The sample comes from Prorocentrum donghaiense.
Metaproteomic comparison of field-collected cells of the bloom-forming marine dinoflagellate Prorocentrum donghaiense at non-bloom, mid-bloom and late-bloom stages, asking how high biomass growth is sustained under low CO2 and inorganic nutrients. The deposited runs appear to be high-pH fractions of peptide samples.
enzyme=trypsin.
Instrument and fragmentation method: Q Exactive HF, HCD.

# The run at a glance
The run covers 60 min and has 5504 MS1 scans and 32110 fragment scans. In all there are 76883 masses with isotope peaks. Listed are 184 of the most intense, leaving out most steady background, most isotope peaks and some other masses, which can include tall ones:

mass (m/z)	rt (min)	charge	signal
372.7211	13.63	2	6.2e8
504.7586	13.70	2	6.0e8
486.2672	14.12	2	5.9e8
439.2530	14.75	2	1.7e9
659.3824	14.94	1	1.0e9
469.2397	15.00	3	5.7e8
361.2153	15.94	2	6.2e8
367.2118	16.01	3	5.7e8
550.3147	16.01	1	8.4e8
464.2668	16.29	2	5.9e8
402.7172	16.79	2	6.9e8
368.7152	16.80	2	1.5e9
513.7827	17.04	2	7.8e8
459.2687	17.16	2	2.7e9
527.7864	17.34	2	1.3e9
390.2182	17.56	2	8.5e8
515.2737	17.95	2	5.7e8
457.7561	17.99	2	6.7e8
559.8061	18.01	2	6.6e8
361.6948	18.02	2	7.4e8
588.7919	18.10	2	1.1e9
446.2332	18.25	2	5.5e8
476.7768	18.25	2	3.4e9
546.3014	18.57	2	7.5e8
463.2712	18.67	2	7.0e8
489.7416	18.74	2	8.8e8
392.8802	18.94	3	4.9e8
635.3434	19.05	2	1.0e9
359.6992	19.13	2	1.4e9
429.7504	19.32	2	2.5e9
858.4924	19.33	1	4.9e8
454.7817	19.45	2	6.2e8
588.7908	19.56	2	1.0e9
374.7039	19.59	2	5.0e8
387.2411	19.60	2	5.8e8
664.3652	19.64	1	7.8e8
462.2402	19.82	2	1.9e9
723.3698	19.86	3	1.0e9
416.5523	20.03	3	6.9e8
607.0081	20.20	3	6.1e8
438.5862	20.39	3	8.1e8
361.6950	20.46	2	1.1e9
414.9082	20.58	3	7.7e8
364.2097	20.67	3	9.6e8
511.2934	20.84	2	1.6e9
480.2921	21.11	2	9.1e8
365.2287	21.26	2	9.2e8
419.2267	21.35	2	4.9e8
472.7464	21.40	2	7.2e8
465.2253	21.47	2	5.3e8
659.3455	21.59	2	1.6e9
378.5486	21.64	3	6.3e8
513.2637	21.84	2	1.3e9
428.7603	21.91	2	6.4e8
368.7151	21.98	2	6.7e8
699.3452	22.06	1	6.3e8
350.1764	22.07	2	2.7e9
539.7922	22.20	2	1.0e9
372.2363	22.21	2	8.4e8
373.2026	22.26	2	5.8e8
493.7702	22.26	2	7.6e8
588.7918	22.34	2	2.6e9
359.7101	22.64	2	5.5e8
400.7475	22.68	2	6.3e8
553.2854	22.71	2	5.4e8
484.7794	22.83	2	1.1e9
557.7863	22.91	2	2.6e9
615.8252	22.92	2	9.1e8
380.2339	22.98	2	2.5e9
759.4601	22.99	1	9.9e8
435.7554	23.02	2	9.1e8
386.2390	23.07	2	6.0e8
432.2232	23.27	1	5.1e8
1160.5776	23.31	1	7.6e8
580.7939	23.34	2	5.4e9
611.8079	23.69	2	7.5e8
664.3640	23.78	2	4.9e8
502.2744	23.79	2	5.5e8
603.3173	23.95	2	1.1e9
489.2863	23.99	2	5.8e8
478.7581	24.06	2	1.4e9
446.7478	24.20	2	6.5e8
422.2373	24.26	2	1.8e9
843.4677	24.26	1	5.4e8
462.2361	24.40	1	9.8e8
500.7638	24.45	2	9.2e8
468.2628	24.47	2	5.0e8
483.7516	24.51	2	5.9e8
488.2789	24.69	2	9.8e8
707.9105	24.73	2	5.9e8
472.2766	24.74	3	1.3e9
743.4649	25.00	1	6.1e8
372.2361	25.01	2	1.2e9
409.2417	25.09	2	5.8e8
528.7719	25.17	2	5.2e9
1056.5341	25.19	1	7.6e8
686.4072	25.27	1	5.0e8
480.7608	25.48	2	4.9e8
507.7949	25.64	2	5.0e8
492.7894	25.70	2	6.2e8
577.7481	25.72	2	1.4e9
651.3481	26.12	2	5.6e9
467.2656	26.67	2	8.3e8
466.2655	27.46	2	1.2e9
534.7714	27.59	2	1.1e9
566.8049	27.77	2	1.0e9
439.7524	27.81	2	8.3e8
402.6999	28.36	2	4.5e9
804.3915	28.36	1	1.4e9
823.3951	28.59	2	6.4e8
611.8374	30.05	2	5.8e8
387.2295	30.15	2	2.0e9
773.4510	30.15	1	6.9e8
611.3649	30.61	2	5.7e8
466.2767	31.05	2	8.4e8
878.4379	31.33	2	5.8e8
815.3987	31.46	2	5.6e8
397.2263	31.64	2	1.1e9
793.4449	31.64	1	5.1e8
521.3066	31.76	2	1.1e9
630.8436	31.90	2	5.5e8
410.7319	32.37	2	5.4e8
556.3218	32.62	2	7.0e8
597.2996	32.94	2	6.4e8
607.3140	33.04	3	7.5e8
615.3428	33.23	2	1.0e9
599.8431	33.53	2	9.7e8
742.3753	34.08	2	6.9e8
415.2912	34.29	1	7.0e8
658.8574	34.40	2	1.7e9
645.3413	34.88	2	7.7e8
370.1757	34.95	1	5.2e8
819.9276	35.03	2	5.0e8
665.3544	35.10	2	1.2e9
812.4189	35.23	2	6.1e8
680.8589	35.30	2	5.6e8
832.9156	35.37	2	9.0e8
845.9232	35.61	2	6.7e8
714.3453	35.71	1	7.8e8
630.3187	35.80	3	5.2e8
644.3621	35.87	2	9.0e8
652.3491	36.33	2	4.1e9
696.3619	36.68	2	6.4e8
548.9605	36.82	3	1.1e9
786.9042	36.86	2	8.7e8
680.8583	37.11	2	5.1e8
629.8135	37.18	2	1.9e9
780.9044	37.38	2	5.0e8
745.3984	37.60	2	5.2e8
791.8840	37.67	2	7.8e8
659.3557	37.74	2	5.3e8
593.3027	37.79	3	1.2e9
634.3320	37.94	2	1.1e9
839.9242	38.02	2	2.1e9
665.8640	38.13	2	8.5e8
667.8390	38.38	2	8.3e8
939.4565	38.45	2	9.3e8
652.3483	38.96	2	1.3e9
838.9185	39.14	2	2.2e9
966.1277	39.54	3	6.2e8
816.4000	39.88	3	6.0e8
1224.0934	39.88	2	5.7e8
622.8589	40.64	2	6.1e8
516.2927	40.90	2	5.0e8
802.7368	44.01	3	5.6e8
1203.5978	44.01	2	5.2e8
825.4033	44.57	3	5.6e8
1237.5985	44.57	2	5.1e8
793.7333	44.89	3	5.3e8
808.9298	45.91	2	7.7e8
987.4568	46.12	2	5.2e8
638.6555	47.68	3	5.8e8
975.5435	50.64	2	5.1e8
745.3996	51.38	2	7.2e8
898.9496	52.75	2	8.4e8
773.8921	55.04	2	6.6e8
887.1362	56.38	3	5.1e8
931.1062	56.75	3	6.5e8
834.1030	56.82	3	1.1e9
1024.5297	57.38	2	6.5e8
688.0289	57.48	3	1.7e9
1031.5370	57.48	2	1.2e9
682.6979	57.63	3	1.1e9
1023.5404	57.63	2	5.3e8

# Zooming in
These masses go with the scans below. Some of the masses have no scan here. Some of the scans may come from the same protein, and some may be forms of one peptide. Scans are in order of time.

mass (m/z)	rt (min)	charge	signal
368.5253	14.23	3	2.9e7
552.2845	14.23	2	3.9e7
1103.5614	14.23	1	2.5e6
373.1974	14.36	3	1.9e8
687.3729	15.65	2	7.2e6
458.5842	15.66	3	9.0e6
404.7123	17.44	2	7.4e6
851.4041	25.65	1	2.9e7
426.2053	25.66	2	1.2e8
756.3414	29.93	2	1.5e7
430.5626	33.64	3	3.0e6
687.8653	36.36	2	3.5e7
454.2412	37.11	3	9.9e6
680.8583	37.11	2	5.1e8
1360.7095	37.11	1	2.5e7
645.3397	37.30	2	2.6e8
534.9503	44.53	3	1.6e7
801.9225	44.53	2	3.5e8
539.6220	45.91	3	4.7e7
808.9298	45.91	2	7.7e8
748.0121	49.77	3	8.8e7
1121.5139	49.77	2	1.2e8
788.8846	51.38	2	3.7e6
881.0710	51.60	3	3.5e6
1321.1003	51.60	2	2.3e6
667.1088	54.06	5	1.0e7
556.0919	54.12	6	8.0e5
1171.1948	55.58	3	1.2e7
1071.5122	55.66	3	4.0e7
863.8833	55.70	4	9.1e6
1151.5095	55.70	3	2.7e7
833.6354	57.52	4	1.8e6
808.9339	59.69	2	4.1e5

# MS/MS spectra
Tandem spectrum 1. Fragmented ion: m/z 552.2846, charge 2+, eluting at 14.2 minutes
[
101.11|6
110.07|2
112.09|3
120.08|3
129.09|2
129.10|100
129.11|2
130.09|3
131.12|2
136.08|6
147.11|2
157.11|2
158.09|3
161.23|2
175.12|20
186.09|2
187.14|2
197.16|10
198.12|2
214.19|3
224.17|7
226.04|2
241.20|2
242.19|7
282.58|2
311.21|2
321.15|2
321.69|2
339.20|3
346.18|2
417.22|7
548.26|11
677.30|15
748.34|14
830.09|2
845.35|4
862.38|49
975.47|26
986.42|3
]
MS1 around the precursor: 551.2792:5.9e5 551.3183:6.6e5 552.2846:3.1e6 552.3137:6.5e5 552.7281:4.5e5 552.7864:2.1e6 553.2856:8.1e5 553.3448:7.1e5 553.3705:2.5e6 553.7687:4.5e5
Peptide call: KLNAEMANGR
Posterior probability: 99%
Other possibilities: none found
Protein: a variant or close relative of Uncharacterized protein (PCOR1329_LOCUS16203, A0ABN9QZ43, Prorocentrum cordatum)
Matched peaks:
- a1, 101.11
- R-NH3 immonium, 112.09
- y1-H2O, 157.11
- y1-NH3, 158.09
- y1, 175.12
- int NA, 186.09
- a2, 214.19
- b2-H2O, 224.17
- b2, 242.19
- b3-NH3, 339.20
- y3, 346.18
- y4, 417.22
- y5, 548.26
- y6, 677.30
- y7, 748.34
- y8-NH3, 845.35
- y8, 862.38
- y9, 975.47

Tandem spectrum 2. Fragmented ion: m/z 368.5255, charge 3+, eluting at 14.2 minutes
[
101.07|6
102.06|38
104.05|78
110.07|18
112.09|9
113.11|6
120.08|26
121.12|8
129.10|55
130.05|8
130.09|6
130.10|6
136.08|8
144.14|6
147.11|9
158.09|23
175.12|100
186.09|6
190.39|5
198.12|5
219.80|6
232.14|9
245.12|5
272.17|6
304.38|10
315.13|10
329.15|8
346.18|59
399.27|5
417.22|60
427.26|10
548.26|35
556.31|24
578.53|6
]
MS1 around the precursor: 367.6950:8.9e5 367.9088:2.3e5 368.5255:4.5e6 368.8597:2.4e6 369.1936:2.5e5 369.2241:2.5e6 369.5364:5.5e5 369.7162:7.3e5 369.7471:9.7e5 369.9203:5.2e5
Same neutral mass as scan 1, in a different charge state and at about the same time. Shared peaks include that scan's y1, y3, y4 and y5.
Peptide call: KLNAEMANGR
Posterior probability: 99%
Other possibilities: none found
Protein: a variant or close relative of Uncharacterized protein (PCOR1329_LOCUS16203, A0ABN9QZ43, Prorocentrum cordatum)
Matched peaks:
- E immonium, 102.06
- M immonium, 104.05
- R-NH3 immonium, 112.09
- y1-NH3, 158.09
- y1, 175.12
- int NA, 186.09
- y2, 232.14
- int NAE, 315.13
- y3-NH3, 329.15
- y3, 346.18
- y4, 417.22
- b4, 427.26
- y5, 548.26
- b5, 556.31

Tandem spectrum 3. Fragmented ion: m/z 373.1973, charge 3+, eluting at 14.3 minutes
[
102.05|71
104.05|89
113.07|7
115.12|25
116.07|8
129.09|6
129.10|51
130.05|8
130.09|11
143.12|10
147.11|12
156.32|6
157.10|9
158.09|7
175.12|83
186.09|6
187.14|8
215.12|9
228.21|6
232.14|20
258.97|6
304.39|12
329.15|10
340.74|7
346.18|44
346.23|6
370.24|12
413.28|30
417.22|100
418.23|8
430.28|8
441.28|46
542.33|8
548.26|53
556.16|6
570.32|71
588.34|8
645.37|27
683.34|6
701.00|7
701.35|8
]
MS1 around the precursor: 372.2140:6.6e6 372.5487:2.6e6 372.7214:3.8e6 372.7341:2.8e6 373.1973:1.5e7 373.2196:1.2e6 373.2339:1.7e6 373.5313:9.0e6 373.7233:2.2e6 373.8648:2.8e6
Peptide call: K[+14.0157]LNAEMANGR
Posterior probability: 45%
Other possibilities: KLNAE[+14.0157]MANGR 35%
Same sequence; the site is what is uncertain.
Protein: a variant or close relative of Uncharacterized protein (PCOR1329_LOCUS16203, A0ABN9QZ43, Prorocentrum cordatum), if the peptide is right
Matched peaks (first sequence):
- E immonium, 102.05
- M immonium, 104.05
- a1, 115.12
- y1-NH3, 158.09
- y1, 175.12
- int NA, 186.09
- y2-NH3, 215.12
- a2, 228.21
- y2, 232.14
- y3-NH3, 329.15
- y3, 346.18
- b3, 370.24
- a4, 413.28
- y4, 417.22
- b4, 441.28
- a5, 542.33
- y5, 548.26
- b5, 570.32
- b6, 701.35

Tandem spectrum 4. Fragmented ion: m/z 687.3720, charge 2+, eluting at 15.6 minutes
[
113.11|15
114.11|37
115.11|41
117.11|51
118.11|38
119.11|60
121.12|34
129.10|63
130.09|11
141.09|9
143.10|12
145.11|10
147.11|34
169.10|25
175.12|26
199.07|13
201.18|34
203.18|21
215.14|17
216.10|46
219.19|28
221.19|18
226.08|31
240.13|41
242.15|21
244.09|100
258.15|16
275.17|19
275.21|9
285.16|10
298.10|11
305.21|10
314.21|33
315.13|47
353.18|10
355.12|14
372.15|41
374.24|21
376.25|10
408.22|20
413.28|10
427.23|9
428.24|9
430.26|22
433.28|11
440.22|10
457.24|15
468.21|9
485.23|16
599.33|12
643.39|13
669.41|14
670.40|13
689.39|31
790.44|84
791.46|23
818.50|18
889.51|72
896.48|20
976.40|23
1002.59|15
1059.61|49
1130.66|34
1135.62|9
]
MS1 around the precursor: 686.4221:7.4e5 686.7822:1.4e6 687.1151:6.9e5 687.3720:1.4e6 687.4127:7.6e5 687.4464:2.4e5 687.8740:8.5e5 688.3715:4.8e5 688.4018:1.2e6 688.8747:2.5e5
Peptide call: NEAGLVTGAQGTKK
Posterior probability: 99%
Other possibilities: none found
Protein: Uncharacterized protein (PCOR1329_LOCUS7867, A0ABN9Q4T1, Prorocentrum cordatum)
Matched peaks:
- y1-H2O, 129.10
- y1-NH3, 130.09
- y1, 147.11
- a2, 216.10
- b2-H2O, 226.08
- int VTG-H2O, 240.13
- int AGL, 242.15
- b2, 244.09
- int VTG, 258.15
- y2, 275.21
- b3-NH3, 298.10
- int LVT, 314.21
- b3, 315.13
- b4-NH3, 355.12
- b4, 372.15
- y3, 376.25
- y4, 433.28
- a5, 457.24
- b5-NH3, 468.21
- b5, 485.23
- y7, 689.39
- y8, 790.44
- y9, 889.51
- y10, 1002.59
- y11, 1059.61
- y12, 1130.66

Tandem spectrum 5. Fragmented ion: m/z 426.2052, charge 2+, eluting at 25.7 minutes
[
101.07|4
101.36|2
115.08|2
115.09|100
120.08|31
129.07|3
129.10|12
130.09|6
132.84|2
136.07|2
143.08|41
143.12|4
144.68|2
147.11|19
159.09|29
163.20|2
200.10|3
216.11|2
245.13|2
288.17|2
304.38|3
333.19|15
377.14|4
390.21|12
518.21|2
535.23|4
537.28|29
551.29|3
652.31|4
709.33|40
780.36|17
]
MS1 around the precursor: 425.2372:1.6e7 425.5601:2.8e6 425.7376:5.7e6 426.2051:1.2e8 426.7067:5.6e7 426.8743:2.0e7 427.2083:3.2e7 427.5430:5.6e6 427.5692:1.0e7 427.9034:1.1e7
Peptide call: AAGDFGWK
Posterior probability: 99%
Other possibilities: none found
Protein: a variant or close relative of Uncharacterized protein (PCOR1329_LOCUS16203, A0ABN9QZ43, Prorocentrum cordatum)
Matched peaks:
- int AG-CO, 101.07
- a2, 115.09
- F immonium, 120.08
- int AG, 129.07
- y1-H2O, 129.10
- y1-NH3, 130.09
- b2, 143.08
- y1, 147.11
- W immonium, 159.09
- b3, 200.10
- y2, 333.19
- int GDFG, 377.14
- y3, 390.21
- y4, 537.28
- y5, 652.31
- y6, 709.33
- y7, 780.36

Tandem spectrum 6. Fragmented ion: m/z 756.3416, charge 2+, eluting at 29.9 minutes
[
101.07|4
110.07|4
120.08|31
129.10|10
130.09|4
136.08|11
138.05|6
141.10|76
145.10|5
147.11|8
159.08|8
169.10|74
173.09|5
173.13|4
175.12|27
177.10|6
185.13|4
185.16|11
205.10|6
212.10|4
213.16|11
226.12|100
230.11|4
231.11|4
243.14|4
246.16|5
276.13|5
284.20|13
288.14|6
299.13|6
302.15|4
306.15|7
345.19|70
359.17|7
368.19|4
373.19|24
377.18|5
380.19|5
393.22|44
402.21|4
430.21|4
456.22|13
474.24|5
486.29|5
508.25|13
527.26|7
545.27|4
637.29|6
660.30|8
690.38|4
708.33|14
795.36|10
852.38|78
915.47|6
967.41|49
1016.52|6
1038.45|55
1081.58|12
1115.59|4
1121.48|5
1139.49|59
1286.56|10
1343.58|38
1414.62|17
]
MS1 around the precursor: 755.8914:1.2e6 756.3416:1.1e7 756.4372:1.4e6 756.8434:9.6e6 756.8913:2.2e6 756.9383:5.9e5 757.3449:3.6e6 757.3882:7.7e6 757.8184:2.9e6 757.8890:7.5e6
Peptide call: PAGFTADGSAEDFAR
Posterior probability: 99%
Other possibilities: none found
Protein: a variant or close relative of Uncharacterized protein (PCOR1329_LOCUS16203, A0ABN9QZ43, Prorocentrum cordatum)
Matched peaks:
- F immonium, 120.08
- a2, 141.10
- int TA-CO, 145.10
- int SA, 159.08
- b2, 169.10
- int TA, 173.09
- y1, 175.12
- int GF-CO, 177.10
- int GF, 205.10
- b3, 226.12
- y2, 246.16
- int AGF, 276.13
- int GFT, 306.15
- a4, 345.19
- b4, 373.19
- int AGFT, 377.18
- y3, 393.22
- b5-H2O, 456.22
- y4, 508.25
- b6-H2O, 527.26
- b6, 545.27
- y5, 637.29
- b7, 660.30
- y6, 708.33
- y7, 795.36
- y8, 852.38
- y9, 967.41
- y10, 1038.45
- y11-H2O, 1121.48
- y11, 1139.49
- y12, 1286.56
- y13, 1343.58
- y14, 1414.62

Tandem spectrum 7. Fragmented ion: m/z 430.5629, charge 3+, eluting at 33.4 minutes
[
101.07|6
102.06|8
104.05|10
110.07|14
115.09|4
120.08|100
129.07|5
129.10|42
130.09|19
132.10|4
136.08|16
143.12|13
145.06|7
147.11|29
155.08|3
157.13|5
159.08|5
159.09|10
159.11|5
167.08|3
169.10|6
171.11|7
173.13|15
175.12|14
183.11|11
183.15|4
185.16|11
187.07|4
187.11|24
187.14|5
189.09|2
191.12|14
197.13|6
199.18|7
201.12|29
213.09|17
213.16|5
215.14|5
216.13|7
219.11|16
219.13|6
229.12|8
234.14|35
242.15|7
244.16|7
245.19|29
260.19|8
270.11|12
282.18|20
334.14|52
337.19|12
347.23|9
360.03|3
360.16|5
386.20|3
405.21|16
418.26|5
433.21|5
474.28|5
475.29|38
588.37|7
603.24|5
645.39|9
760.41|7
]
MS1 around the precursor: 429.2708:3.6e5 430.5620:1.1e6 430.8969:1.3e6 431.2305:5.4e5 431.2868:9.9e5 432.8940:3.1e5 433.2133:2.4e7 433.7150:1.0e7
Peptide call: FADVPN[+0.9840]GLGAISK
Posterior probability: 50%
Other possibilities: FADVPN[+0.9840]GLGALSK 50%
These differ only by I and L, which have the same mass.
Protein: a variant or close relative of Uncharacterized protein (PCOR1329_LOCUS16203, A0ABN9QZ43, Prorocentrum cordatum)
Matched peaks (first sequence):
- int GA-CO, 101.07
- F immonium, 120.08
- int GA, 129.07
- y1-H2O, 129.10
- y1-NH3, 130.09
- int GL-CO, 143.12
- y1, 147.11
- int AD-CO, 159.08
- int GL, 171.11
- int AD, 187.07
- a2, 191.12
- int VP, 197.13
- y4-NH3^2, 201.12
- int PN[+0.9840], 213.09
- y2-H2O, 216.13
- b2, 219.11
- y2, 234.14
- int LGA, 242.15
- int PN[+0.9840]G, 270.11
- b3, 334.14
- y3, 347.23
- a4, 405.21
- y4, 418.26
- b4, 433.21
- y5, 475.29
- y6, 588.37
- y7, 645.39
- y8, 760.41

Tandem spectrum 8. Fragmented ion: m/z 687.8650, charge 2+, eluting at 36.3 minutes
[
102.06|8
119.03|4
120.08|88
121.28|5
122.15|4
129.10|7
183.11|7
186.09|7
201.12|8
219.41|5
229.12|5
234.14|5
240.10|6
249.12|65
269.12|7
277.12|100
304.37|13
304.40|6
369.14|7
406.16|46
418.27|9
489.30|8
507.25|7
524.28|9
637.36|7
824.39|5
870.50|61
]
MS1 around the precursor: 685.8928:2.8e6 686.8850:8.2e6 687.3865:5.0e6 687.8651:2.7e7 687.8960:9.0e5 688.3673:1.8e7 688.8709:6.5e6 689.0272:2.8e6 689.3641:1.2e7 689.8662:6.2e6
Peptide call: FEDIPNGLAALSK
Posterior probability: 40%
Other possibilities: FEDIPNGLAAISK 40%
These differ only by I and L, which have the same mass.
Protein: a variant or close relative of Uncharacterized protein (PCOR1329_LOCUS16203, A0ABN9QZ43, Prorocentrum cordatum), if the peptide is right
Matched peaks (first sequence):
- E immonium, 102.06
- F immonium, 120.08
- y1-H2O, 129.10
- int LS-H2O, 183.11
- int LS, 201.12
- int DI, 229.12
- y2, 234.14
- a2, 249.12
- int PNG, 269.12
- b2, 277.12
- y4, 418.27
- y5, 489.30
- int PNGLAA, 524.28
- y9, 870.50

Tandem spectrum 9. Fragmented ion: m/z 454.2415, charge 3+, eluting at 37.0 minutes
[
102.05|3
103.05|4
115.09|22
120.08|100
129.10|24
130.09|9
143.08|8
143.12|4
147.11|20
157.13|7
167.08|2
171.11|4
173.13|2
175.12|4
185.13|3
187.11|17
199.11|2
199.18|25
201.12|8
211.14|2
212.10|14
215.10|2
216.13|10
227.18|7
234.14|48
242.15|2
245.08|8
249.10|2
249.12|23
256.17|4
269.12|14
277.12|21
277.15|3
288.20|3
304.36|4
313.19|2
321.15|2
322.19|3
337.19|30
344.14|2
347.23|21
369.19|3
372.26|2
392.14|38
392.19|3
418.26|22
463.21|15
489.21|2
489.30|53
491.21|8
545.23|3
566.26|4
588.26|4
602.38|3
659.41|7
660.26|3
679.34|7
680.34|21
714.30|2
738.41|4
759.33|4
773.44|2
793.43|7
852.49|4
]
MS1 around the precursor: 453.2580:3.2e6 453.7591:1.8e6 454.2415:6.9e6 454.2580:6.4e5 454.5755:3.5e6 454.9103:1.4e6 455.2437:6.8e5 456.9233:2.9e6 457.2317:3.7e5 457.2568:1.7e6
Peptide call: FEDVPNGLAALSK
Posterior probability: 99%
Other possibilities: none found
Protein: a variant or close relative of Uncharacterized protein (PCOR1329_LOCUS16203, A0ABN9QZ43, Prorocentrum cordatum)
Matched peaks:
- E immonium, 102.05
- int AA-CO, 115.09
- F immonium, 120.08
- y1-H2O, 129.10
- y1-NH3, 130.09
- int AA, 143.08
- int GL-CO, 143.12
- y1, 147.11
- int LA-CO, 157.13
- int GL, 171.11
- int LA, 185.13
- int DV-CO, 187.11
- y4-NH3^2, 201.12
- int PN, 212.10
- int DV, 215.10
- y2-H2O, 216.13
- y2, 234.14
- int GLA, 242.15
- int ED, 245.08
- a2, 249.12
- int LAA, 256.17
- int PNG, 269.12
- b2, 277.12
- int GLAA, 313.19
- int EDV, 344.14
- y3, 347.23
- b3, 392.14
- y4, 418.26
- a4, 463.21
- y5, 489.30
- b4, 491.21
- b5, 588.26
- y6, 602.38
- y7, 659.41
- b7, 759.33
- y9-H2O, 852.49

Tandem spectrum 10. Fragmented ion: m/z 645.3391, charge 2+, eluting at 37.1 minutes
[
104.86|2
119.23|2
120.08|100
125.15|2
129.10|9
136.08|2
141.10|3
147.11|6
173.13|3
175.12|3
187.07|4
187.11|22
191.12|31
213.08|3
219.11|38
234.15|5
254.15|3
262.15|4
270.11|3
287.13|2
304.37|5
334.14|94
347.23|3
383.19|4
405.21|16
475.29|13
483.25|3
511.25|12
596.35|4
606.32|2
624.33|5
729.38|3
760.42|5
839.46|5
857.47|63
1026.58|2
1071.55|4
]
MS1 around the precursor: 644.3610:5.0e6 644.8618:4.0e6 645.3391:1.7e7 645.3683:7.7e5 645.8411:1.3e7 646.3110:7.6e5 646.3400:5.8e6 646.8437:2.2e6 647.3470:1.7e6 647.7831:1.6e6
Peptide call: FADVPN[+0.9840]GLGAISK
Posterior probability: 50%
Other possibilities: FADVPN[+0.9840]GLGALSK 50%
These differ only by I and L, which have the same mass.
Protein: a variant or close relative of Uncharacterized protein (PCOR1329_LOCUS16203, A0ABN9QZ43, Prorocentrum cordatum)
Matched peaks (first sequence):
- F immonium, 120.08
- y1-H2O, 129.10
- y1, 147.11
- int AD, 187.07
- a2, 191.12
- int PN[+0.9840], 213.08
- b2, 219.11
- y2, 234.15
- int PN[+0.9840]G, 270.11
- b3, 334.14
- y3, 347.23
- int ADVP, 383.19
- y5, 475.29
- int PN[+0.9840]GLGA, 511.25
- y8, 760.42
- y9-H2O, 839.46
- y9, 857.47

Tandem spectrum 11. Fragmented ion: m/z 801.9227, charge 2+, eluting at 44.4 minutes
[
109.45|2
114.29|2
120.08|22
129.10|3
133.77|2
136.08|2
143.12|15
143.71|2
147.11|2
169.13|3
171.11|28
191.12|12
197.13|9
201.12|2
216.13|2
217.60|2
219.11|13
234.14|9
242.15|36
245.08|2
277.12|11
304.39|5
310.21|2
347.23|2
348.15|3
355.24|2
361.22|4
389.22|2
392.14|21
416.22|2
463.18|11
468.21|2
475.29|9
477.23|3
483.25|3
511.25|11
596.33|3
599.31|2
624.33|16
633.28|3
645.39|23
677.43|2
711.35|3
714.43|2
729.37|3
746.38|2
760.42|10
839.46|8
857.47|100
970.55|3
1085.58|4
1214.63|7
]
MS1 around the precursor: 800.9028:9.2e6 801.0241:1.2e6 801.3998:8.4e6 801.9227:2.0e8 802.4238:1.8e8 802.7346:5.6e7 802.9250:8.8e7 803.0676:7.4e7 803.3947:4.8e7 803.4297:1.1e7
Peptide call: GLAFEDIPN[+0.9840]GLAAVSK
Posterior probability: 99%
Other possibilities: none found
Protein: a variant or close relative of Uncharacterized protein (PCOR1329_LOCUS16203, A0ABN9QZ43, Prorocentrum cordatum)
Matched peaks:
- F immonium, 120.08
- y1-H2O, 129.10
- a2, 143.12
- y1, 147.11
- b2, 171.11
- int AF-CO, 191.12
- y2-H2O, 216.13
- int AF, 219.11
- y2, 234.14
- b3, 242.15
- int ED, 245.08
- int FE, 277.12
- int AFE, 348.15
- int LAAV, 355.24
- a4, 361.22
- b4, 389.22
- int FED, 392.14
- int AFED, 463.18
- y5, 475.29
- y12-NH3^2, 599.31
- b6, 633.28
- y7, 645.39
- b7, 746.38
- y8, 760.42
- y9-H2O, 839.46
- y9, 857.47
- y10, 970.55
- y11, 1085.58
- y12, 1214.63

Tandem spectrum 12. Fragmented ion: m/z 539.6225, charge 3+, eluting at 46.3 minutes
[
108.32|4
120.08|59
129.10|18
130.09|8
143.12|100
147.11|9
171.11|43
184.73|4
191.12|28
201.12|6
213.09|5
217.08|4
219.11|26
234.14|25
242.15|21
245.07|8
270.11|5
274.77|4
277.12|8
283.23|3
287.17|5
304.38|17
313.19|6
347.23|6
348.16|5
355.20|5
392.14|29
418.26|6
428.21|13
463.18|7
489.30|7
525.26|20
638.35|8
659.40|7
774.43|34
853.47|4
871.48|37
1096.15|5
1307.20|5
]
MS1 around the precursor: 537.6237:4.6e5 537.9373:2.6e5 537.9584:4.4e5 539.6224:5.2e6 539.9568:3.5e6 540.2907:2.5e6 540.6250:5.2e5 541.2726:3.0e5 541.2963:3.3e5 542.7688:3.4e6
Peptide call: GLAFEDIPN[+0.9840]GLAAISK
Posterior probability: 90%
Other possibilities: none found
Protein: a variant or close relative of Uncharacterized protein (PCOR1329_LOCUS16203, A0ABN9QZ43, Prorocentrum cordatum)
Matched peaks:
- F immonium, 120.08
- y1-H2O, 129.10
- y1-NH3, 130.09
- a2, 143.12
- y1, 147.11
- b2, 171.11
- int AF-CO, 191.12
- y4-NH3^2, 201.12
- int PN[+0.9840], 213.09
- int ED-CO, 217.08
- int AF, 219.11
- y2, 234.14
- b3, 242.15
- int ED, 245.07
- int PN[+0.9840]G, 270.11
- int FE, 277.12
- int GLAA, 313.19
- y3, 347.23
- int AFE, 348.16
- int FED, 392.14
- y4, 418.26
- int AFED, 463.18
- y5, 489.30
- int PN[+0.9840]GLAA, 525.26
- y7, 659.40
- y8, 774.43
- y9, 871.48

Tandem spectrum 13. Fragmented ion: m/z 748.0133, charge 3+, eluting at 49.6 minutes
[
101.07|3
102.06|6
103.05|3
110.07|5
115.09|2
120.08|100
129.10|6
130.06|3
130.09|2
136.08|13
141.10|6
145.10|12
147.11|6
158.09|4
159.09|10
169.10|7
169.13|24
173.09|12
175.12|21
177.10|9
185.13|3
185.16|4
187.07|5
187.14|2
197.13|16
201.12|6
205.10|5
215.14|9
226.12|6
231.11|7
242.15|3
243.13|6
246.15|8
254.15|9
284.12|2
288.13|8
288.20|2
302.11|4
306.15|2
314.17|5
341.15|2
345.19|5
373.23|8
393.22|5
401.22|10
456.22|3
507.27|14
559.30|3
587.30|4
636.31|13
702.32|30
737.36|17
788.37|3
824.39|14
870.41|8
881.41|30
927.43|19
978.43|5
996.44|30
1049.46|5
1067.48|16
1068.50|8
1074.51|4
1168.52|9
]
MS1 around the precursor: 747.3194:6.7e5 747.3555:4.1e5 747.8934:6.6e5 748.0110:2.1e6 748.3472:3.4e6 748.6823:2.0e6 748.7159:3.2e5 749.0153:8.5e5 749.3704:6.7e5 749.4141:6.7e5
Peptide call: PVGFWDPAGFTADGSTENFAR
Posterior probability: 99%
Other possibilities: none found
Protein: Uncharacterized protein (PCOR1329_LOCUS16203, A0ABN9QZ43, Prorocentrum cordatum)
Matched peaks:
- E immonium, 102.06
- F immonium, 120.08
- int PA-CO, 141.10
- int TA-CO, 145.10
- y1-NH3, 158.09
- W immonium, 159.09
- int PA, 169.10
- a2, 169.13
- int TA, 173.09
- y1, 175.12
- int GF-CO, 177.10
- int AD, 187.07
- b2, 197.13
- int GF, 205.10
- int PAG, 226.12
- y2, 246.15
- b3, 254.15
- int DPA, 284.12
- int WD, 302.11
- int GFT, 306.15
- int DPAG, 341.15
- y3, 393.22
- b4, 401.22
- y4, 507.27
- a5, 559.30
- b5, 587.30
- y5, 636.31
- b6, 702.32
- y6, 737.36
- y7, 824.39
- b8, 870.41
- y8, 881.41
- b9, 927.43
- y9-H2O, 978.43
- y9, 996.44
- y10-H2O, 1049.46
- y10, 1067.48
- b10, 1074.51
- y11, 1168.52

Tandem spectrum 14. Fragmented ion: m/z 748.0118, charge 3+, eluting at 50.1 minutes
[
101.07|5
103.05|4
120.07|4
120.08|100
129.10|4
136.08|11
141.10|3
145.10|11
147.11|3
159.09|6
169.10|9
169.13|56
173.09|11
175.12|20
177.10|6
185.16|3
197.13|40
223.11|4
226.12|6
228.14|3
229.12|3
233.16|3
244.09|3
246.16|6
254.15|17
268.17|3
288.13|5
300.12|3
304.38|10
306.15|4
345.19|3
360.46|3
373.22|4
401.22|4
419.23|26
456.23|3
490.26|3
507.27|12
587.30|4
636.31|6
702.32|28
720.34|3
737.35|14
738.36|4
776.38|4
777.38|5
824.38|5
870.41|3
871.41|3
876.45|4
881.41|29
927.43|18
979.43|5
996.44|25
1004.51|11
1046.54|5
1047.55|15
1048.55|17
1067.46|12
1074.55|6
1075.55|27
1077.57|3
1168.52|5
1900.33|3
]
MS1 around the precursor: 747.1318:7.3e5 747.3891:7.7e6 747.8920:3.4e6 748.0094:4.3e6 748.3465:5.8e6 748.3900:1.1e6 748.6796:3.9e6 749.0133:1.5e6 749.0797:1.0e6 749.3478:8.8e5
The same precursor as scan 13. Recurring here: that scan's y4, y5, y6, y7, y8, y9, y10 and y11.
Peptide call: PVGFWDPAGFTADGSTENFAR
Posterior probability: 99%
Other possibilities: none found
Protein: Uncharacterized protein (PCOR1329_LOCUS16203, A0ABN9QZ43, Prorocentrum cordatum)
Matched peaks:
- F immonium, 120.08
- int PA-CO, 141.10
- int TA-CO, 145.10
- W immonium, 159.09
- int PA, 169.10
- a2, 169.13
- int TA, 173.09
- y1, 175.12
- b2, 197.13
- int PAG, 226.12
- int EN, 244.09
- y2, 246.16
- b3, 254.15
- int GFT-H2O, 288.13
- int GFT, 306.15
- a4, 373.22
- b4, 401.22
- y4, 507.27
- b5, 587.30
- y5, 636.31
- b6, 702.32
- y6-NH3, 720.34
- y6, 737.35
- y7, 824.38
- b8, 870.41
- b8 M+1, 871.41
- y8, 881.41
- b9, 927.43
- y9, 996.44
- y10, 1067.46
- y11, 1168.52

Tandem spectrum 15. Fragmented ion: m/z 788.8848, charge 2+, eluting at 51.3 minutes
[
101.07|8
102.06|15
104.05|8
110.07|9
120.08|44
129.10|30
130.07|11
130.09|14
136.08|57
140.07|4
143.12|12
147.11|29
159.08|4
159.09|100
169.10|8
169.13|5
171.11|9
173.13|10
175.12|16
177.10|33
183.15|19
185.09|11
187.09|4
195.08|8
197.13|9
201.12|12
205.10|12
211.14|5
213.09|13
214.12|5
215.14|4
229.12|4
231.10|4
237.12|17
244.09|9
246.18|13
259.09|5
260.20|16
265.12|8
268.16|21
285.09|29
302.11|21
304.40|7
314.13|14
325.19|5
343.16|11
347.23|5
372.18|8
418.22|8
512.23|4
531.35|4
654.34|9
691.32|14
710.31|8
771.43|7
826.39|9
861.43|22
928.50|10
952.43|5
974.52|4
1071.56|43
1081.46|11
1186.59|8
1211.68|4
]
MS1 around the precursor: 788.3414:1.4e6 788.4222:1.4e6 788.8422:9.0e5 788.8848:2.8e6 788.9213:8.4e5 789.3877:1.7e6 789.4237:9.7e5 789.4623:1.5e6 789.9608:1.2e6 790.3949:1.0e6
Peptide call: GFWDPLGLSADGDVK
Posterior probability: 99%
Other possibilities: none found
Protein: a variant or close relative of Uncharacterized protein (PCOR1329_LOCUS16203, A0ABN9QZ43, Prorocentrum cordatum)
Matched peaks:
- F immonium, 120.08
- y1-H2O, 129.10
- y1-NH3, 130.09
- y1, 147.11
- W immonium, 159.09
- a2, 177.10
- b2-H2O, 187.09
- b2, 205.10
- int ADG, 244.09
- y2, 246.18
- int PLG, 268.16
- y4, 418.22
- y7, 691.32
- y9, 861.43
- y10, 974.52
- y11, 1071.56
- y12, 1186.59

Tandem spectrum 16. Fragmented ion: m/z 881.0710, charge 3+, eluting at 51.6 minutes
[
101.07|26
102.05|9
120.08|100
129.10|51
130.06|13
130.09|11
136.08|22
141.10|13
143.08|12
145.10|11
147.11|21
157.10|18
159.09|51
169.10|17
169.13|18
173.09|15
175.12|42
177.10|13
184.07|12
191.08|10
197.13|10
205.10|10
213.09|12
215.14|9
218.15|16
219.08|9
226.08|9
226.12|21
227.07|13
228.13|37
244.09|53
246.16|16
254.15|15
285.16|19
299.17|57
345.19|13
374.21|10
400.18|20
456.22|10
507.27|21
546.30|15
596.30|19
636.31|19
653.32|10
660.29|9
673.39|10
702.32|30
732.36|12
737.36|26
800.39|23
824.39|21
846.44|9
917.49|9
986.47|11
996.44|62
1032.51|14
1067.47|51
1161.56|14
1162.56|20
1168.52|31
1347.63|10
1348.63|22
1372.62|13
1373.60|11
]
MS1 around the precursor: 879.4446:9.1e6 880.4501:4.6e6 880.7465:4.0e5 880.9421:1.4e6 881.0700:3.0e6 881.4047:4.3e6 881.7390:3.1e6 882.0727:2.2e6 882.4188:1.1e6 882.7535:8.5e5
Compared with scan 13, the neutral mass is about 399.17 Da heavier. Shared peaks include that scan's y2, y4, y5, y6, y7, y9, y10 and y11. Shifted by that mass: scan 13's b2 to 596.30 (b6 here), b3 to 653.32 (b7 here), b4 to 800.39 (b8 here), b5 to 986.47 (b9 here).
Peptide call: GVQDPVGFWDPAGFTADGSTENFAR
Posterior probability: 99%
Other possibilities: none found
Protein: Uncharacterized protein (PCOR1329_LOCUS16203, A0ABN9QZ43, Prorocentrum cordatum)
Matched peaks:
- Q immonium, 101.07
- E immonium, 102.05
- F immonium, 120.08
- a2, 129.10
- int PA-CO, 141.10
- int TA-CO, 145.10
- b2, 157.10
- W immonium, 159.09
- int PA, 169.10
- int PV-CO, 169.13
- int TA, 173.09
- y1, 175.12
- int GF-CO, 177.10
- int PV, 197.13
- int GF, 205.10
- int DP, 213.09
- int PAG, 226.12
- int VQ, 228.13
- int QD, 244.09
- y2, 246.16
- int PVG, 254.15
- b3, 285.16
- b4, 400.18
- y4, 507.27
- b6, 596.30
- y5, 636.31
- b7, 653.32
- int PVGFWD, 702.32
- y6, 737.36
- b8, 800.39
- y7, 824.39
- b9, 986.47
- y9, 996.44
- y10, 1067.47
- y11, 1168.52
- y13, 1372.62

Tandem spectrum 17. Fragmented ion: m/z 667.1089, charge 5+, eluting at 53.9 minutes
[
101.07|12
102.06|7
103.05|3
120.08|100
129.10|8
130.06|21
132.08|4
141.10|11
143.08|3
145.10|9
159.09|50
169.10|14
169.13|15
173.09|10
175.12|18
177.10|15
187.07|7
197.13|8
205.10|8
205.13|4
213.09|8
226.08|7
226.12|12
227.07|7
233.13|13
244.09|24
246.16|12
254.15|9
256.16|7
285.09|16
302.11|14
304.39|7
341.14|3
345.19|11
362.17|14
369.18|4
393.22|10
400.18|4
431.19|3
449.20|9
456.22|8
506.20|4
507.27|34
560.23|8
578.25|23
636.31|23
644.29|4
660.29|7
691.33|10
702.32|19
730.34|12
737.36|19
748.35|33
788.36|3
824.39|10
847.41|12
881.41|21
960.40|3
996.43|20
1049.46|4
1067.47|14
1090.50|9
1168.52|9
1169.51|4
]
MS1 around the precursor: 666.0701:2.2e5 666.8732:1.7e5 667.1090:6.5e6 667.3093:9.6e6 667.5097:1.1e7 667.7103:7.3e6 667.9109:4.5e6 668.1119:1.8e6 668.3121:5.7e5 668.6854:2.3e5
Relative to scan 16, this peptide measures about 690.32 Da heavier. Shared peaks include that scan's y2, y4, y5, y6, y7, y9, y10 and y11. Shifted by that mass: scan 16's b2 to 847.41 (b8 here), b4 to 1090.50 (b10 here).
Peptide call: AFE[+14.0157]SELGVQDPVGFWDPAGFTADGSTENFAR
Posterior probability: 50%
Other possibilities: none found
Protein: Uncharacterized protein (PCOR1329_LOCUS16203, A0ABN9QZ43, Prorocentrum cordatum), if the peptide is right
Matched peaks:
- Q immonium, 101.07
- E immonium, 102.06
- F immonium, 120.08
- int PA-CO, 141.10
- int TA-CO, 145.10
- W immonium, 159.09
- int PA, 169.10
- int PV-CO, 169.13
- int TA, 173.09
- y1, 175.12
- int GF-CO, 177.10
- int AD, 187.07
- int PV, 197.13
- int GF, 205.10
- int DP, 213.09
- int PAG, 226.12
- int QD, 244.09
- y2, 246.16
- int PVG, 254.15
- int QDP, 341.14
- b3, 362.17
- y6^2, 369.18
- y3, 393.22
- int GVQD, 400.18
- b4-H2O, 431.19
- b4, 449.20
- int GFWD, 506.20
- y4, 507.27
- b5-H2O, 560.23
- b5, 578.25
- y5, 636.31
- b6, 691.33
- int PVGFWD, 702.32
- b7-H2O, 730.34
- y6, 737.36
- b7, 748.35
- y7, 824.39
- b8, 847.41
- y8, 881.41
- y9, 996.43
- y10-H2O, 1049.46
- y10, 1067.47
- b10, 1090.50
- y11, 1168.52

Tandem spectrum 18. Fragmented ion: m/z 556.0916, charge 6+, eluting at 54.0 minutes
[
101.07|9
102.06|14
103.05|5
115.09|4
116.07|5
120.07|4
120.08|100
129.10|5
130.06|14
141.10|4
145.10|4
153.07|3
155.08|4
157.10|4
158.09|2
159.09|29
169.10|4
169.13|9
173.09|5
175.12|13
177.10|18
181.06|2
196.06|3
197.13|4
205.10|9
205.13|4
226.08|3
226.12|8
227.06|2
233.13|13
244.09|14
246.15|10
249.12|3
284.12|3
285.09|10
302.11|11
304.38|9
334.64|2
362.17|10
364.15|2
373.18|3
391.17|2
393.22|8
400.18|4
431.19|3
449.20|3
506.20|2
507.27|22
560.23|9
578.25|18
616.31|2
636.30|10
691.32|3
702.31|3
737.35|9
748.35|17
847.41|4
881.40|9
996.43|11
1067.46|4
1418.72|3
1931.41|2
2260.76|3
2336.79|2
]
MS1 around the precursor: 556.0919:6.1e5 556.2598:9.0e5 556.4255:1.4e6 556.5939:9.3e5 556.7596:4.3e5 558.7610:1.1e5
Peptide call: AFE[+14.0157]SELGVQDPVGFWDPAGFTADGSTENFAR
Posterior probability: 40%
Other possibilities: none found
Protein: Uncharacterized protein (PCOR1329_LOCUS16203, A0ABN9QZ43, Prorocentrum cordatum), if the peptide is right
Matched peaks:
- Q immonium, 101.07
- E immonium, 102.06
- F immonium, 120.08
- int GV-CO, 129.10
- int PA-CO, 141.10
- int TA-CO, 145.10
- int TA-H2O, 155.08
- int GV, 157.10
- y1-NH3, 158.09
- W immonium, 159.09
- int PA, 169.10
- int PV-CO, 169.13
- int TA, 173.09
- y1, 175.12
- int GF-CO, 177.10
- int PV, 197.13
- int GF, 205.10
- int PAG, 226.12
- int QD, 244.09
- y2, 246.15
- int FT, 249.12
- int DPA, 284.12
- int WD, 302.11
- b3, 362.17
- int GFW, 391.17
- y3, 393.22
- int GVQD, 400.18
- b4-H2O, 431.19
- b4, 449.20
- int GFWD, 506.20
- y4, 507.27
- b5-H2O, 560.23
- b5, 578.25
- y5, 636.30
- b6, 691.32
- y6, 737.35
- b7, 748.35
- b8, 847.41
- y8, 881.40
- y9, 996.43
- y10, 1067.46

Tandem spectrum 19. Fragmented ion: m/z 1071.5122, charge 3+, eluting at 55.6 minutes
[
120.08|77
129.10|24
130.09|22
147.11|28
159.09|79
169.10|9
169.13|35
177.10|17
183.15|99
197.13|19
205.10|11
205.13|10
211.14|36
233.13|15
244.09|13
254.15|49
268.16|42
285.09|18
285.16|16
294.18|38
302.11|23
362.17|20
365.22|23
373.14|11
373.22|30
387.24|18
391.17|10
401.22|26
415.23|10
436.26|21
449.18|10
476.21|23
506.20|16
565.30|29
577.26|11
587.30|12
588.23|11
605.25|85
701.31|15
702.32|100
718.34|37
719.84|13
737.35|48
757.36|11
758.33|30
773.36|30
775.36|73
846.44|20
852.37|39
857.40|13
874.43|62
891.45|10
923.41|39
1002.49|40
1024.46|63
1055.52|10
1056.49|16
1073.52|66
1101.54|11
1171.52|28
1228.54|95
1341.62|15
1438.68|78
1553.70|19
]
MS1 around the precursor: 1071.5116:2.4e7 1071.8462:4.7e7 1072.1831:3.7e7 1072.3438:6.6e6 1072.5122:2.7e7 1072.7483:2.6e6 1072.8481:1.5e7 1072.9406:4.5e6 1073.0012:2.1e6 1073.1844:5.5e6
Peptide call: AFE[+14.0157]NELGVQAPVGYWDPLGFAADGDVDAFK
Posterior probability: 30%
Other possibilities: none found
Protein: a variant or close relative of Uncharacterized protein (PCOR1329_LOCUS16203, A0ABN9QZ43, Prorocentrum cordatum), if the peptide is right
Matched peaks:
- F immonium, 120.08
- y1-H2O, 129.10
- y1-NH3, 130.09
- y1, 147.11
- W immonium, 159.09
- int ADG, 244.09
- int PVG, 254.15
- int APV, 268.16
- int GVQ, 285.16
- y2, 294.18
- b3, 362.17
- y3, 365.22
- int PLGF, 415.23
- b4, 476.21
- a5, 577.26
- b5-NH3, 588.23
- b5, 605.25
- b6-NH3, 701.31
- b6, 718.34
- b7-H2O, 757.36
- b7-NH3, 758.33
- b7, 775.36
- b8-NH3, 857.40
- b8, 874.43
- b9, 1002.49
- b10-H2O, 1055.52
- b10-NH3, 1056.49
- b10, 1073.52

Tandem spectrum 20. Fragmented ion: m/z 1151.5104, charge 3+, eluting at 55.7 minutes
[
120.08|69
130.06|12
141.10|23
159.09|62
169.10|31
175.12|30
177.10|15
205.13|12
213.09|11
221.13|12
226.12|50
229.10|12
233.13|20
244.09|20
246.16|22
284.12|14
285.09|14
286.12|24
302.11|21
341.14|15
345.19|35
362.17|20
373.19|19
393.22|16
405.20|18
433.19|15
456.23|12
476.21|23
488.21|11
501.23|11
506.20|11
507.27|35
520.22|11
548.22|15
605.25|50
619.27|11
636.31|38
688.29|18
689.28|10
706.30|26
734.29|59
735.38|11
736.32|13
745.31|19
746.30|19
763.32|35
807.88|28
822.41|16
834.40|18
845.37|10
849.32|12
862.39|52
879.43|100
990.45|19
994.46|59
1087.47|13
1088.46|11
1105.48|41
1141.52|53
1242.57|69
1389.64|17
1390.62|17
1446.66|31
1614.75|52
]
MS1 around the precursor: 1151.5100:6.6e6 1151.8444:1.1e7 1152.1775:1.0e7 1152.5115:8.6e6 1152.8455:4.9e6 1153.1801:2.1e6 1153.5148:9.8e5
Peptide call: AFE[+14.0157]NETGVQDPMGFWDPAGFTFDGSVENFAR
Posterior probability: 65%
Other possibilities: none found
Protein: a variant or close relative of Uncharacterized protein (PCOR1329_LOCUS16203, A0ABN9QZ43, Prorocentrum cordatum), if the peptide is right
Matched peaks:
- F immonium, 120.08
- int PA-CO, 141.10
- W immonium, 159.09
- int PA, 169.10
- y1, 175.12
- int DP, 213.09
- int PAG, 226.12
- int PM, 229.10
- int NE, 244.09
- y2, 246.16
- int DPA, 284.12
- int PMG, 286.12
- int WD, 302.11
- int QDP, 341.14
- b3, 362.17
- int PAGF, 373.19
- y3, 393.22
- int PMGF, 433.19
- b4, 476.21
- int GFWD, 506.20
- y4, 507.27
- b5, 605.25
- int PMGFW, 619.27
- y5, 636.31
- b6-H2O, 688.29
- b6-NH3, 689.28
- b6, 706.30
- int PMGFWD, 734.29
- y6, 735.38
- b7-H2O, 745.31
- b7-NH3, 746.30
- b7, 763.32
- y15^2, 807.88
- y7, 822.41
- a8, 834.40
- b8-NH3, 845.37
- b8, 862.39
- y8, 879.43
- b9, 990.45
- y9, 994.46
- b10-H2O, 1087.47
- b10-NH3, 1088.46
- b10, 1105.48
- y10, 1141.52
- y11, 1242.57
- y12, 1389.64
- y13, 1446.66
- y15, 1614.75

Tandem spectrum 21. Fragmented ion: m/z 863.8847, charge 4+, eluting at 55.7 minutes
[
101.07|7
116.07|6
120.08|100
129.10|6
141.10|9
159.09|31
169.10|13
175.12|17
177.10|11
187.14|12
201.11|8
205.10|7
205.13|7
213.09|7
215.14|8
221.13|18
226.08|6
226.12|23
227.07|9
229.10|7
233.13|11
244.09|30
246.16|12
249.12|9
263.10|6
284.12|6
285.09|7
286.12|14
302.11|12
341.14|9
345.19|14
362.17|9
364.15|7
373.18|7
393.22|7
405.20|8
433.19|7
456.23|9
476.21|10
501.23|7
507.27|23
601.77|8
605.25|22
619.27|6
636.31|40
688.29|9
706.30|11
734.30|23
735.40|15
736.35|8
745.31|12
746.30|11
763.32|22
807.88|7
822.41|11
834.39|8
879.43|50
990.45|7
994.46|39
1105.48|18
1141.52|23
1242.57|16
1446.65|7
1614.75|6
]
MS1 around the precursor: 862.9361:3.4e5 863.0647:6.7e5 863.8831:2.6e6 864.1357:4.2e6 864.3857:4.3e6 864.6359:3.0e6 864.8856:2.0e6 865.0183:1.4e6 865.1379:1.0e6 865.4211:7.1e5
Peptide call: AFE[+14.0157]NETGVQDPMGFWDPAGFTFDGSVENFAR
Posterior probability: 60%
Other possibilities: none found
Protein: a variant or close relative of Uncharacterized protein (PCOR1329_LOCUS16203, A0ABN9QZ43, Prorocentrum cordatum), if the peptide is right
Matched peaks:
- Q immonium, 101.07
- F immonium, 120.08
- int PA-CO, 141.10
- W immonium, 159.09
- int PA, 169.10
- y1, 175.12
- int GF-CO, 177.10
- int PM-CO, 201.11
- int GF, 205.10
- int DP, 213.09
- int FT-CO, 221.13
- int NE-H2O, 226.08
- int PAG, 226.12
- int PM, 229.10
- int NE, 244.09
- y2, 246.16
- int FT, 249.12
- int FD, 263.10
- int DPA, 284.12
- int PMG, 286.12
- int WD, 302.11
- int QDP, 341.14
- b3, 362.17
- int TFD, 364.15
- int PAGF, 373.18
- y3, 393.22
- int PMGF, 433.19
- b4, 476.21
- y4, 507.27
- b5, 605.25
- y5, 636.31
- b6-H2O, 688.29
- b6, 706.30
- int PMGFWD, 734.30
- b7-H2O, 745.31
- b7-NH3, 746.30
- b7, 763.32
- y15^2, 807.88
- y7, 822.41
- y8, 879.43
- b9, 990.45
- y9, 994.46
- b10, 1105.48
- y10, 1141.52
- y11, 1242.57
- y13, 1446.65
- y15, 1614.75

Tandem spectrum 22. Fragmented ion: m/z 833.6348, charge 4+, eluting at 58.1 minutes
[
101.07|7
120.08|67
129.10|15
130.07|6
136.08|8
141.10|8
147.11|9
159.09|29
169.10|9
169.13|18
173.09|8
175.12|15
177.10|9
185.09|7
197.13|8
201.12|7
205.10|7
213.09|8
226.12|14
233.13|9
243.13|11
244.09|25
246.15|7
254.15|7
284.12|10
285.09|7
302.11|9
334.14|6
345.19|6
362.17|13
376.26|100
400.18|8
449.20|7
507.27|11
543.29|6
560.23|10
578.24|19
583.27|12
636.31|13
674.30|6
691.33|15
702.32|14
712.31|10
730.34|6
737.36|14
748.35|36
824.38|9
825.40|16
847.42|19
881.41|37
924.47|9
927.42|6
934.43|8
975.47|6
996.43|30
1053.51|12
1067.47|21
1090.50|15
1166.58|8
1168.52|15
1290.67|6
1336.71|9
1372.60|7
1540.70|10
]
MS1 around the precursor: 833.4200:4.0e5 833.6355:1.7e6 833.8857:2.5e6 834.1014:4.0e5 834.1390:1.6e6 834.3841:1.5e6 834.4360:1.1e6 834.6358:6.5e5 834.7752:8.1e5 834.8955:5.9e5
Relative to scan 16, the neutral mass is about 690.32 Da heavier. Recurring here: scan 16's y4, y5, y6, y7, y9, y10, y11 and y13. Moved by the same mass: scan 16's b2 to 847.42 (b8 here), b3 to 975.47 (b9 here), b4 to 1090.50 (b10 here).
Peptide call: AFE[+14.0157]SELGVQDPVGFWDPAGFTADGSTENFAR
Posterior probability: 60%
Other possibilities: none found
Protein: Uncharacterized protein (PCOR1329_LOCUS16203, A0ABN9QZ43, Prorocentrum cordatum), if the peptide is right
Matched peaks:
- Q immonium, 101.07
- F immonium, 120.08
- int PA-CO, 141.10
- W immonium, 159.09
- int PA, 169.10
- int PV-CO, 169.13
- int TA, 173.09
- y1, 175.12
- int GF-CO, 177.10
- int DP-CO, 185.09
- int PV, 197.13
- int GF, 205.10
- int DP, 213.09
- int PAG, 226.12
- int EL, 243.13
- int QD, 244.09
- y2, 246.15
- int PVG, 254.15
- int DPA, 284.12
- b3, 362.17
- int GVQD, 400.18
- b4, 449.20
- y4, 507.27
- b5-H2O, 560.23
- b5, 578.24
- y5, 636.31
- b6, 691.33
- int PVGFWD, 702.32
- b7-H2O, 730.34
- y6, 737.36
- b7, 748.35
- y7, 824.38
- b8, 847.42
- y8, 881.41
- b9, 975.47
- y9, 996.43
- y10, 1067.47
- b10, 1090.50
- y11, 1168.52
- y13, 1372.60
- y15, 1540.70

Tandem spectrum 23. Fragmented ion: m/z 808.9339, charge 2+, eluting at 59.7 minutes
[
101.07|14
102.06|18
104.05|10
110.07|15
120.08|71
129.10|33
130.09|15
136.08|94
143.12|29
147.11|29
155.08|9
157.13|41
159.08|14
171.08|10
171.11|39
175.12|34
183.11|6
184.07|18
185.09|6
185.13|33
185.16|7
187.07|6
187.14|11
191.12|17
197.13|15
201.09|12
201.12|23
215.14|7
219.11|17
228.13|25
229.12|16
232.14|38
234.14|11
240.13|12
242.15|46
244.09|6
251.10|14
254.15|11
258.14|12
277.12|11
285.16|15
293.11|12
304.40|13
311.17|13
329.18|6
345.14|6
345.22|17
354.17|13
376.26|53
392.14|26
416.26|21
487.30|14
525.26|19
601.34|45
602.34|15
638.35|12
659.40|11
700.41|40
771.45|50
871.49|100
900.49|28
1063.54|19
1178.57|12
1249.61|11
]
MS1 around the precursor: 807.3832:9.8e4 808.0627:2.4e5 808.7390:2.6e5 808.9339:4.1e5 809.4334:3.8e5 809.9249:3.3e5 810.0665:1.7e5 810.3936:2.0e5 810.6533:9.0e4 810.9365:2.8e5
The same neutral mass as scan 12, at another charge, but 13 min later. Shared peaks include scan 12's b2, b3, y1, y2, y7 and y9.
Peptide call: GLAFEDIPN[+0.9840]GLAAISK
Posterior probability: 60%
Other possibilities: none found
Protein: a variant or close relative of Uncharacterized protein (PCOR1329_LOCUS16203, A0ABN9QZ43, Prorocentrum cordatum), if the peptide is right
Matched peaks:
- E immonium, 102.06
- F immonium, 120.08
- y1-H2O, 129.10
- y1-NH3, 130.09
- a2, 143.12
- y1, 147.11
- b2, 171.11
- y2, 234.14
- b3, 242.15
- int FED, 392.14
- int PN[+0.9840]GLAA, 525.26
- y7, 659.40
- y9, 871.49

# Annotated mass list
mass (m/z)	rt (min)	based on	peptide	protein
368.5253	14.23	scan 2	KLNAEMANGR	a variant or close relative of Uncharacterized protein (A0ABN9QZ43)
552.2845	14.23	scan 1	KLNAEMANGR	a variant or close relative of Uncharacterized protein (A0ABN9QZ43)
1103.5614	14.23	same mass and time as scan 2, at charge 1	KLNAEMANGR	a variant or close relative of Uncharacterized protein (A0ABN9QZ43)
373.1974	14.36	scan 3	K[+14.0157]LNAEMANGR (only a guess)	a variant or close relative of Uncharacterized protein (A0ABN9QZ43), if the peptide is right
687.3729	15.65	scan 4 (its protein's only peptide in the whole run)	NEAGLVTGAQGTKK	Uncharacterized protein (A0ABN9Q4T1) (rests on one peptide)
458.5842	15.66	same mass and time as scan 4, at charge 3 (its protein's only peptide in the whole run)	NEAGLVTGAQGTKK	Uncharacterized protein (A0ABN9Q4T1) (rests on one peptide)
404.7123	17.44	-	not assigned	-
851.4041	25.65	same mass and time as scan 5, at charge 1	AAGDFGWK	a variant or close relative of Uncharacterized protein (A0ABN9QZ43)
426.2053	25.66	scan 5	AAGDFGWK	a variant or close relative of Uncharacterized protein (A0ABN9QZ43)
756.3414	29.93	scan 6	PAGFTADGSAEDFAR	a variant or close relative of Uncharacterized protein (A0ABN9QZ43)
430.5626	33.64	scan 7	FADVPN[+0.9840]GLGAISK (I or L uncertain)	a variant or close relative of Uncharacterized protein (A0ABN9QZ43)
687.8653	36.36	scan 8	FEDIPNGLAALSK (only a guess)	a variant or close relative of Uncharacterized protein (A0ABN9QZ43), if the peptide is right
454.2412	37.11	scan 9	FEDVPNGLAALSK	a variant or close relative of Uncharacterized protein (A0ABN9QZ43)
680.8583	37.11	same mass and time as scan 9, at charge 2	FEDVPNGLAALSK	a variant or close relative of Uncharacterized protein (A0ABN9QZ43)
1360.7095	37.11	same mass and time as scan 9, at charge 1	FEDVPNGLAALSK	a variant or close relative of Uncharacterized protein (A0ABN9QZ43)
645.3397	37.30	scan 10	FADVPN[+0.9840]GLGAISK (I or L uncertain)	a variant or close relative of Uncharacterized protein (A0ABN9QZ43)
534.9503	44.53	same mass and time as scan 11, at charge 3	GLAFEDIPN[+0.9840]GLAAVSK	a variant or close relative of Uncharacterized protein (A0ABN9QZ43)
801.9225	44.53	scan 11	GLAFEDIPN[+0.9840]GLAAVSK	a variant or close relative of Uncharacterized protein (A0ABN9QZ43)
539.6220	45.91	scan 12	GLAFEDIPN[+0.9840]GLAAISK	a variant or close relative of Uncharacterized protein (A0ABN9QZ43)
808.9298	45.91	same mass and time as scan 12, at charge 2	GLAFEDIPN[+0.9840]GLAAISK	a variant or close relative of Uncharacterized protein (A0ABN9QZ43)
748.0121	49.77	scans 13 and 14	PVGFWDPAGFTADGSTENFAR	Uncharacterized protein (A0ABN9QZ43)
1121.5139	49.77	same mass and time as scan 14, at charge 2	PVGFWDPAGFTADGSTENFAR	Uncharacterized protein (A0ABN9QZ43)
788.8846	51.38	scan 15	GFWDPLGLSADGDVK	a variant or close relative of Uncharacterized protein (A0ABN9QZ43)
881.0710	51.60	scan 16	GVQDPVGFWDPAGFTADGSTENFAR	Uncharacterized protein (A0ABN9QZ43)
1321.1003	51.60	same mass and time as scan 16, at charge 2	GVQDPVGFWDPAGFTADGSTENFAR	Uncharacterized protein (A0ABN9QZ43)
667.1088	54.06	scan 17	AFE[+14.0157]SELGVQDPVGFWDPAGFTADGSTENFAR (uncertain)	Uncharacterized protein (A0ABN9QZ43), if the peptide is right
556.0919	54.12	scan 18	AFE[+14.0157]SELGVQDPVGFWDPAGFTADGSTENFAR (only a guess)	Uncharacterized protein (A0ABN9QZ43), if the peptide is right
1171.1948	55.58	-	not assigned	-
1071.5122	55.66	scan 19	AFE[+14.0157]NELGVQAPVGYWDPLGFAADGDVDAFK (only a guess)	a variant or close relative of Uncharacterized protein (A0ABN9QZ43), if the peptide is right
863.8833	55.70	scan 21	AFE[+14.0157]NETGVQDPMGFWDPAGFTFDGSVENFAR (uncertain)	a variant or close relative of Uncharacterized protein (A0ABN9QZ43), if the peptide is right
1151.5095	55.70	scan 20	AFE[+14.0157]NETGVQDPMGFWDPAGFTFDGSVENFAR (uncertain)	a variant or close relative of Uncharacterized protein (A0ABN9QZ43), if the peptide is right
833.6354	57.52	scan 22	AFE[+14.0157]SELGVQDPVGFWDPAGFTADGSTENFAR (uncertain)	Uncharacterized protein (A0ABN9QZ43), if the peptide is right
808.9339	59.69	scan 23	GLAFEDIPN[+0.9840]GLAAISK (uncertain)	a variant or close relative of Uncharacterized protein (A0ABN9QZ43), if the peptide is right

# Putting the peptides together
- Scans 1, 2, 5, 6, 7, 9, 10, 11, 12, 13, 14, 15 and 16: 10 peptides of Uncharacterized protein (PCOR1329_LOCUS16203, A0ABN9QZ43, Prorocentrum cordatum) or of its close relatives. Scans 3, 8, 17, 18, 19, 20, 21, 22 and 23 may belong here too.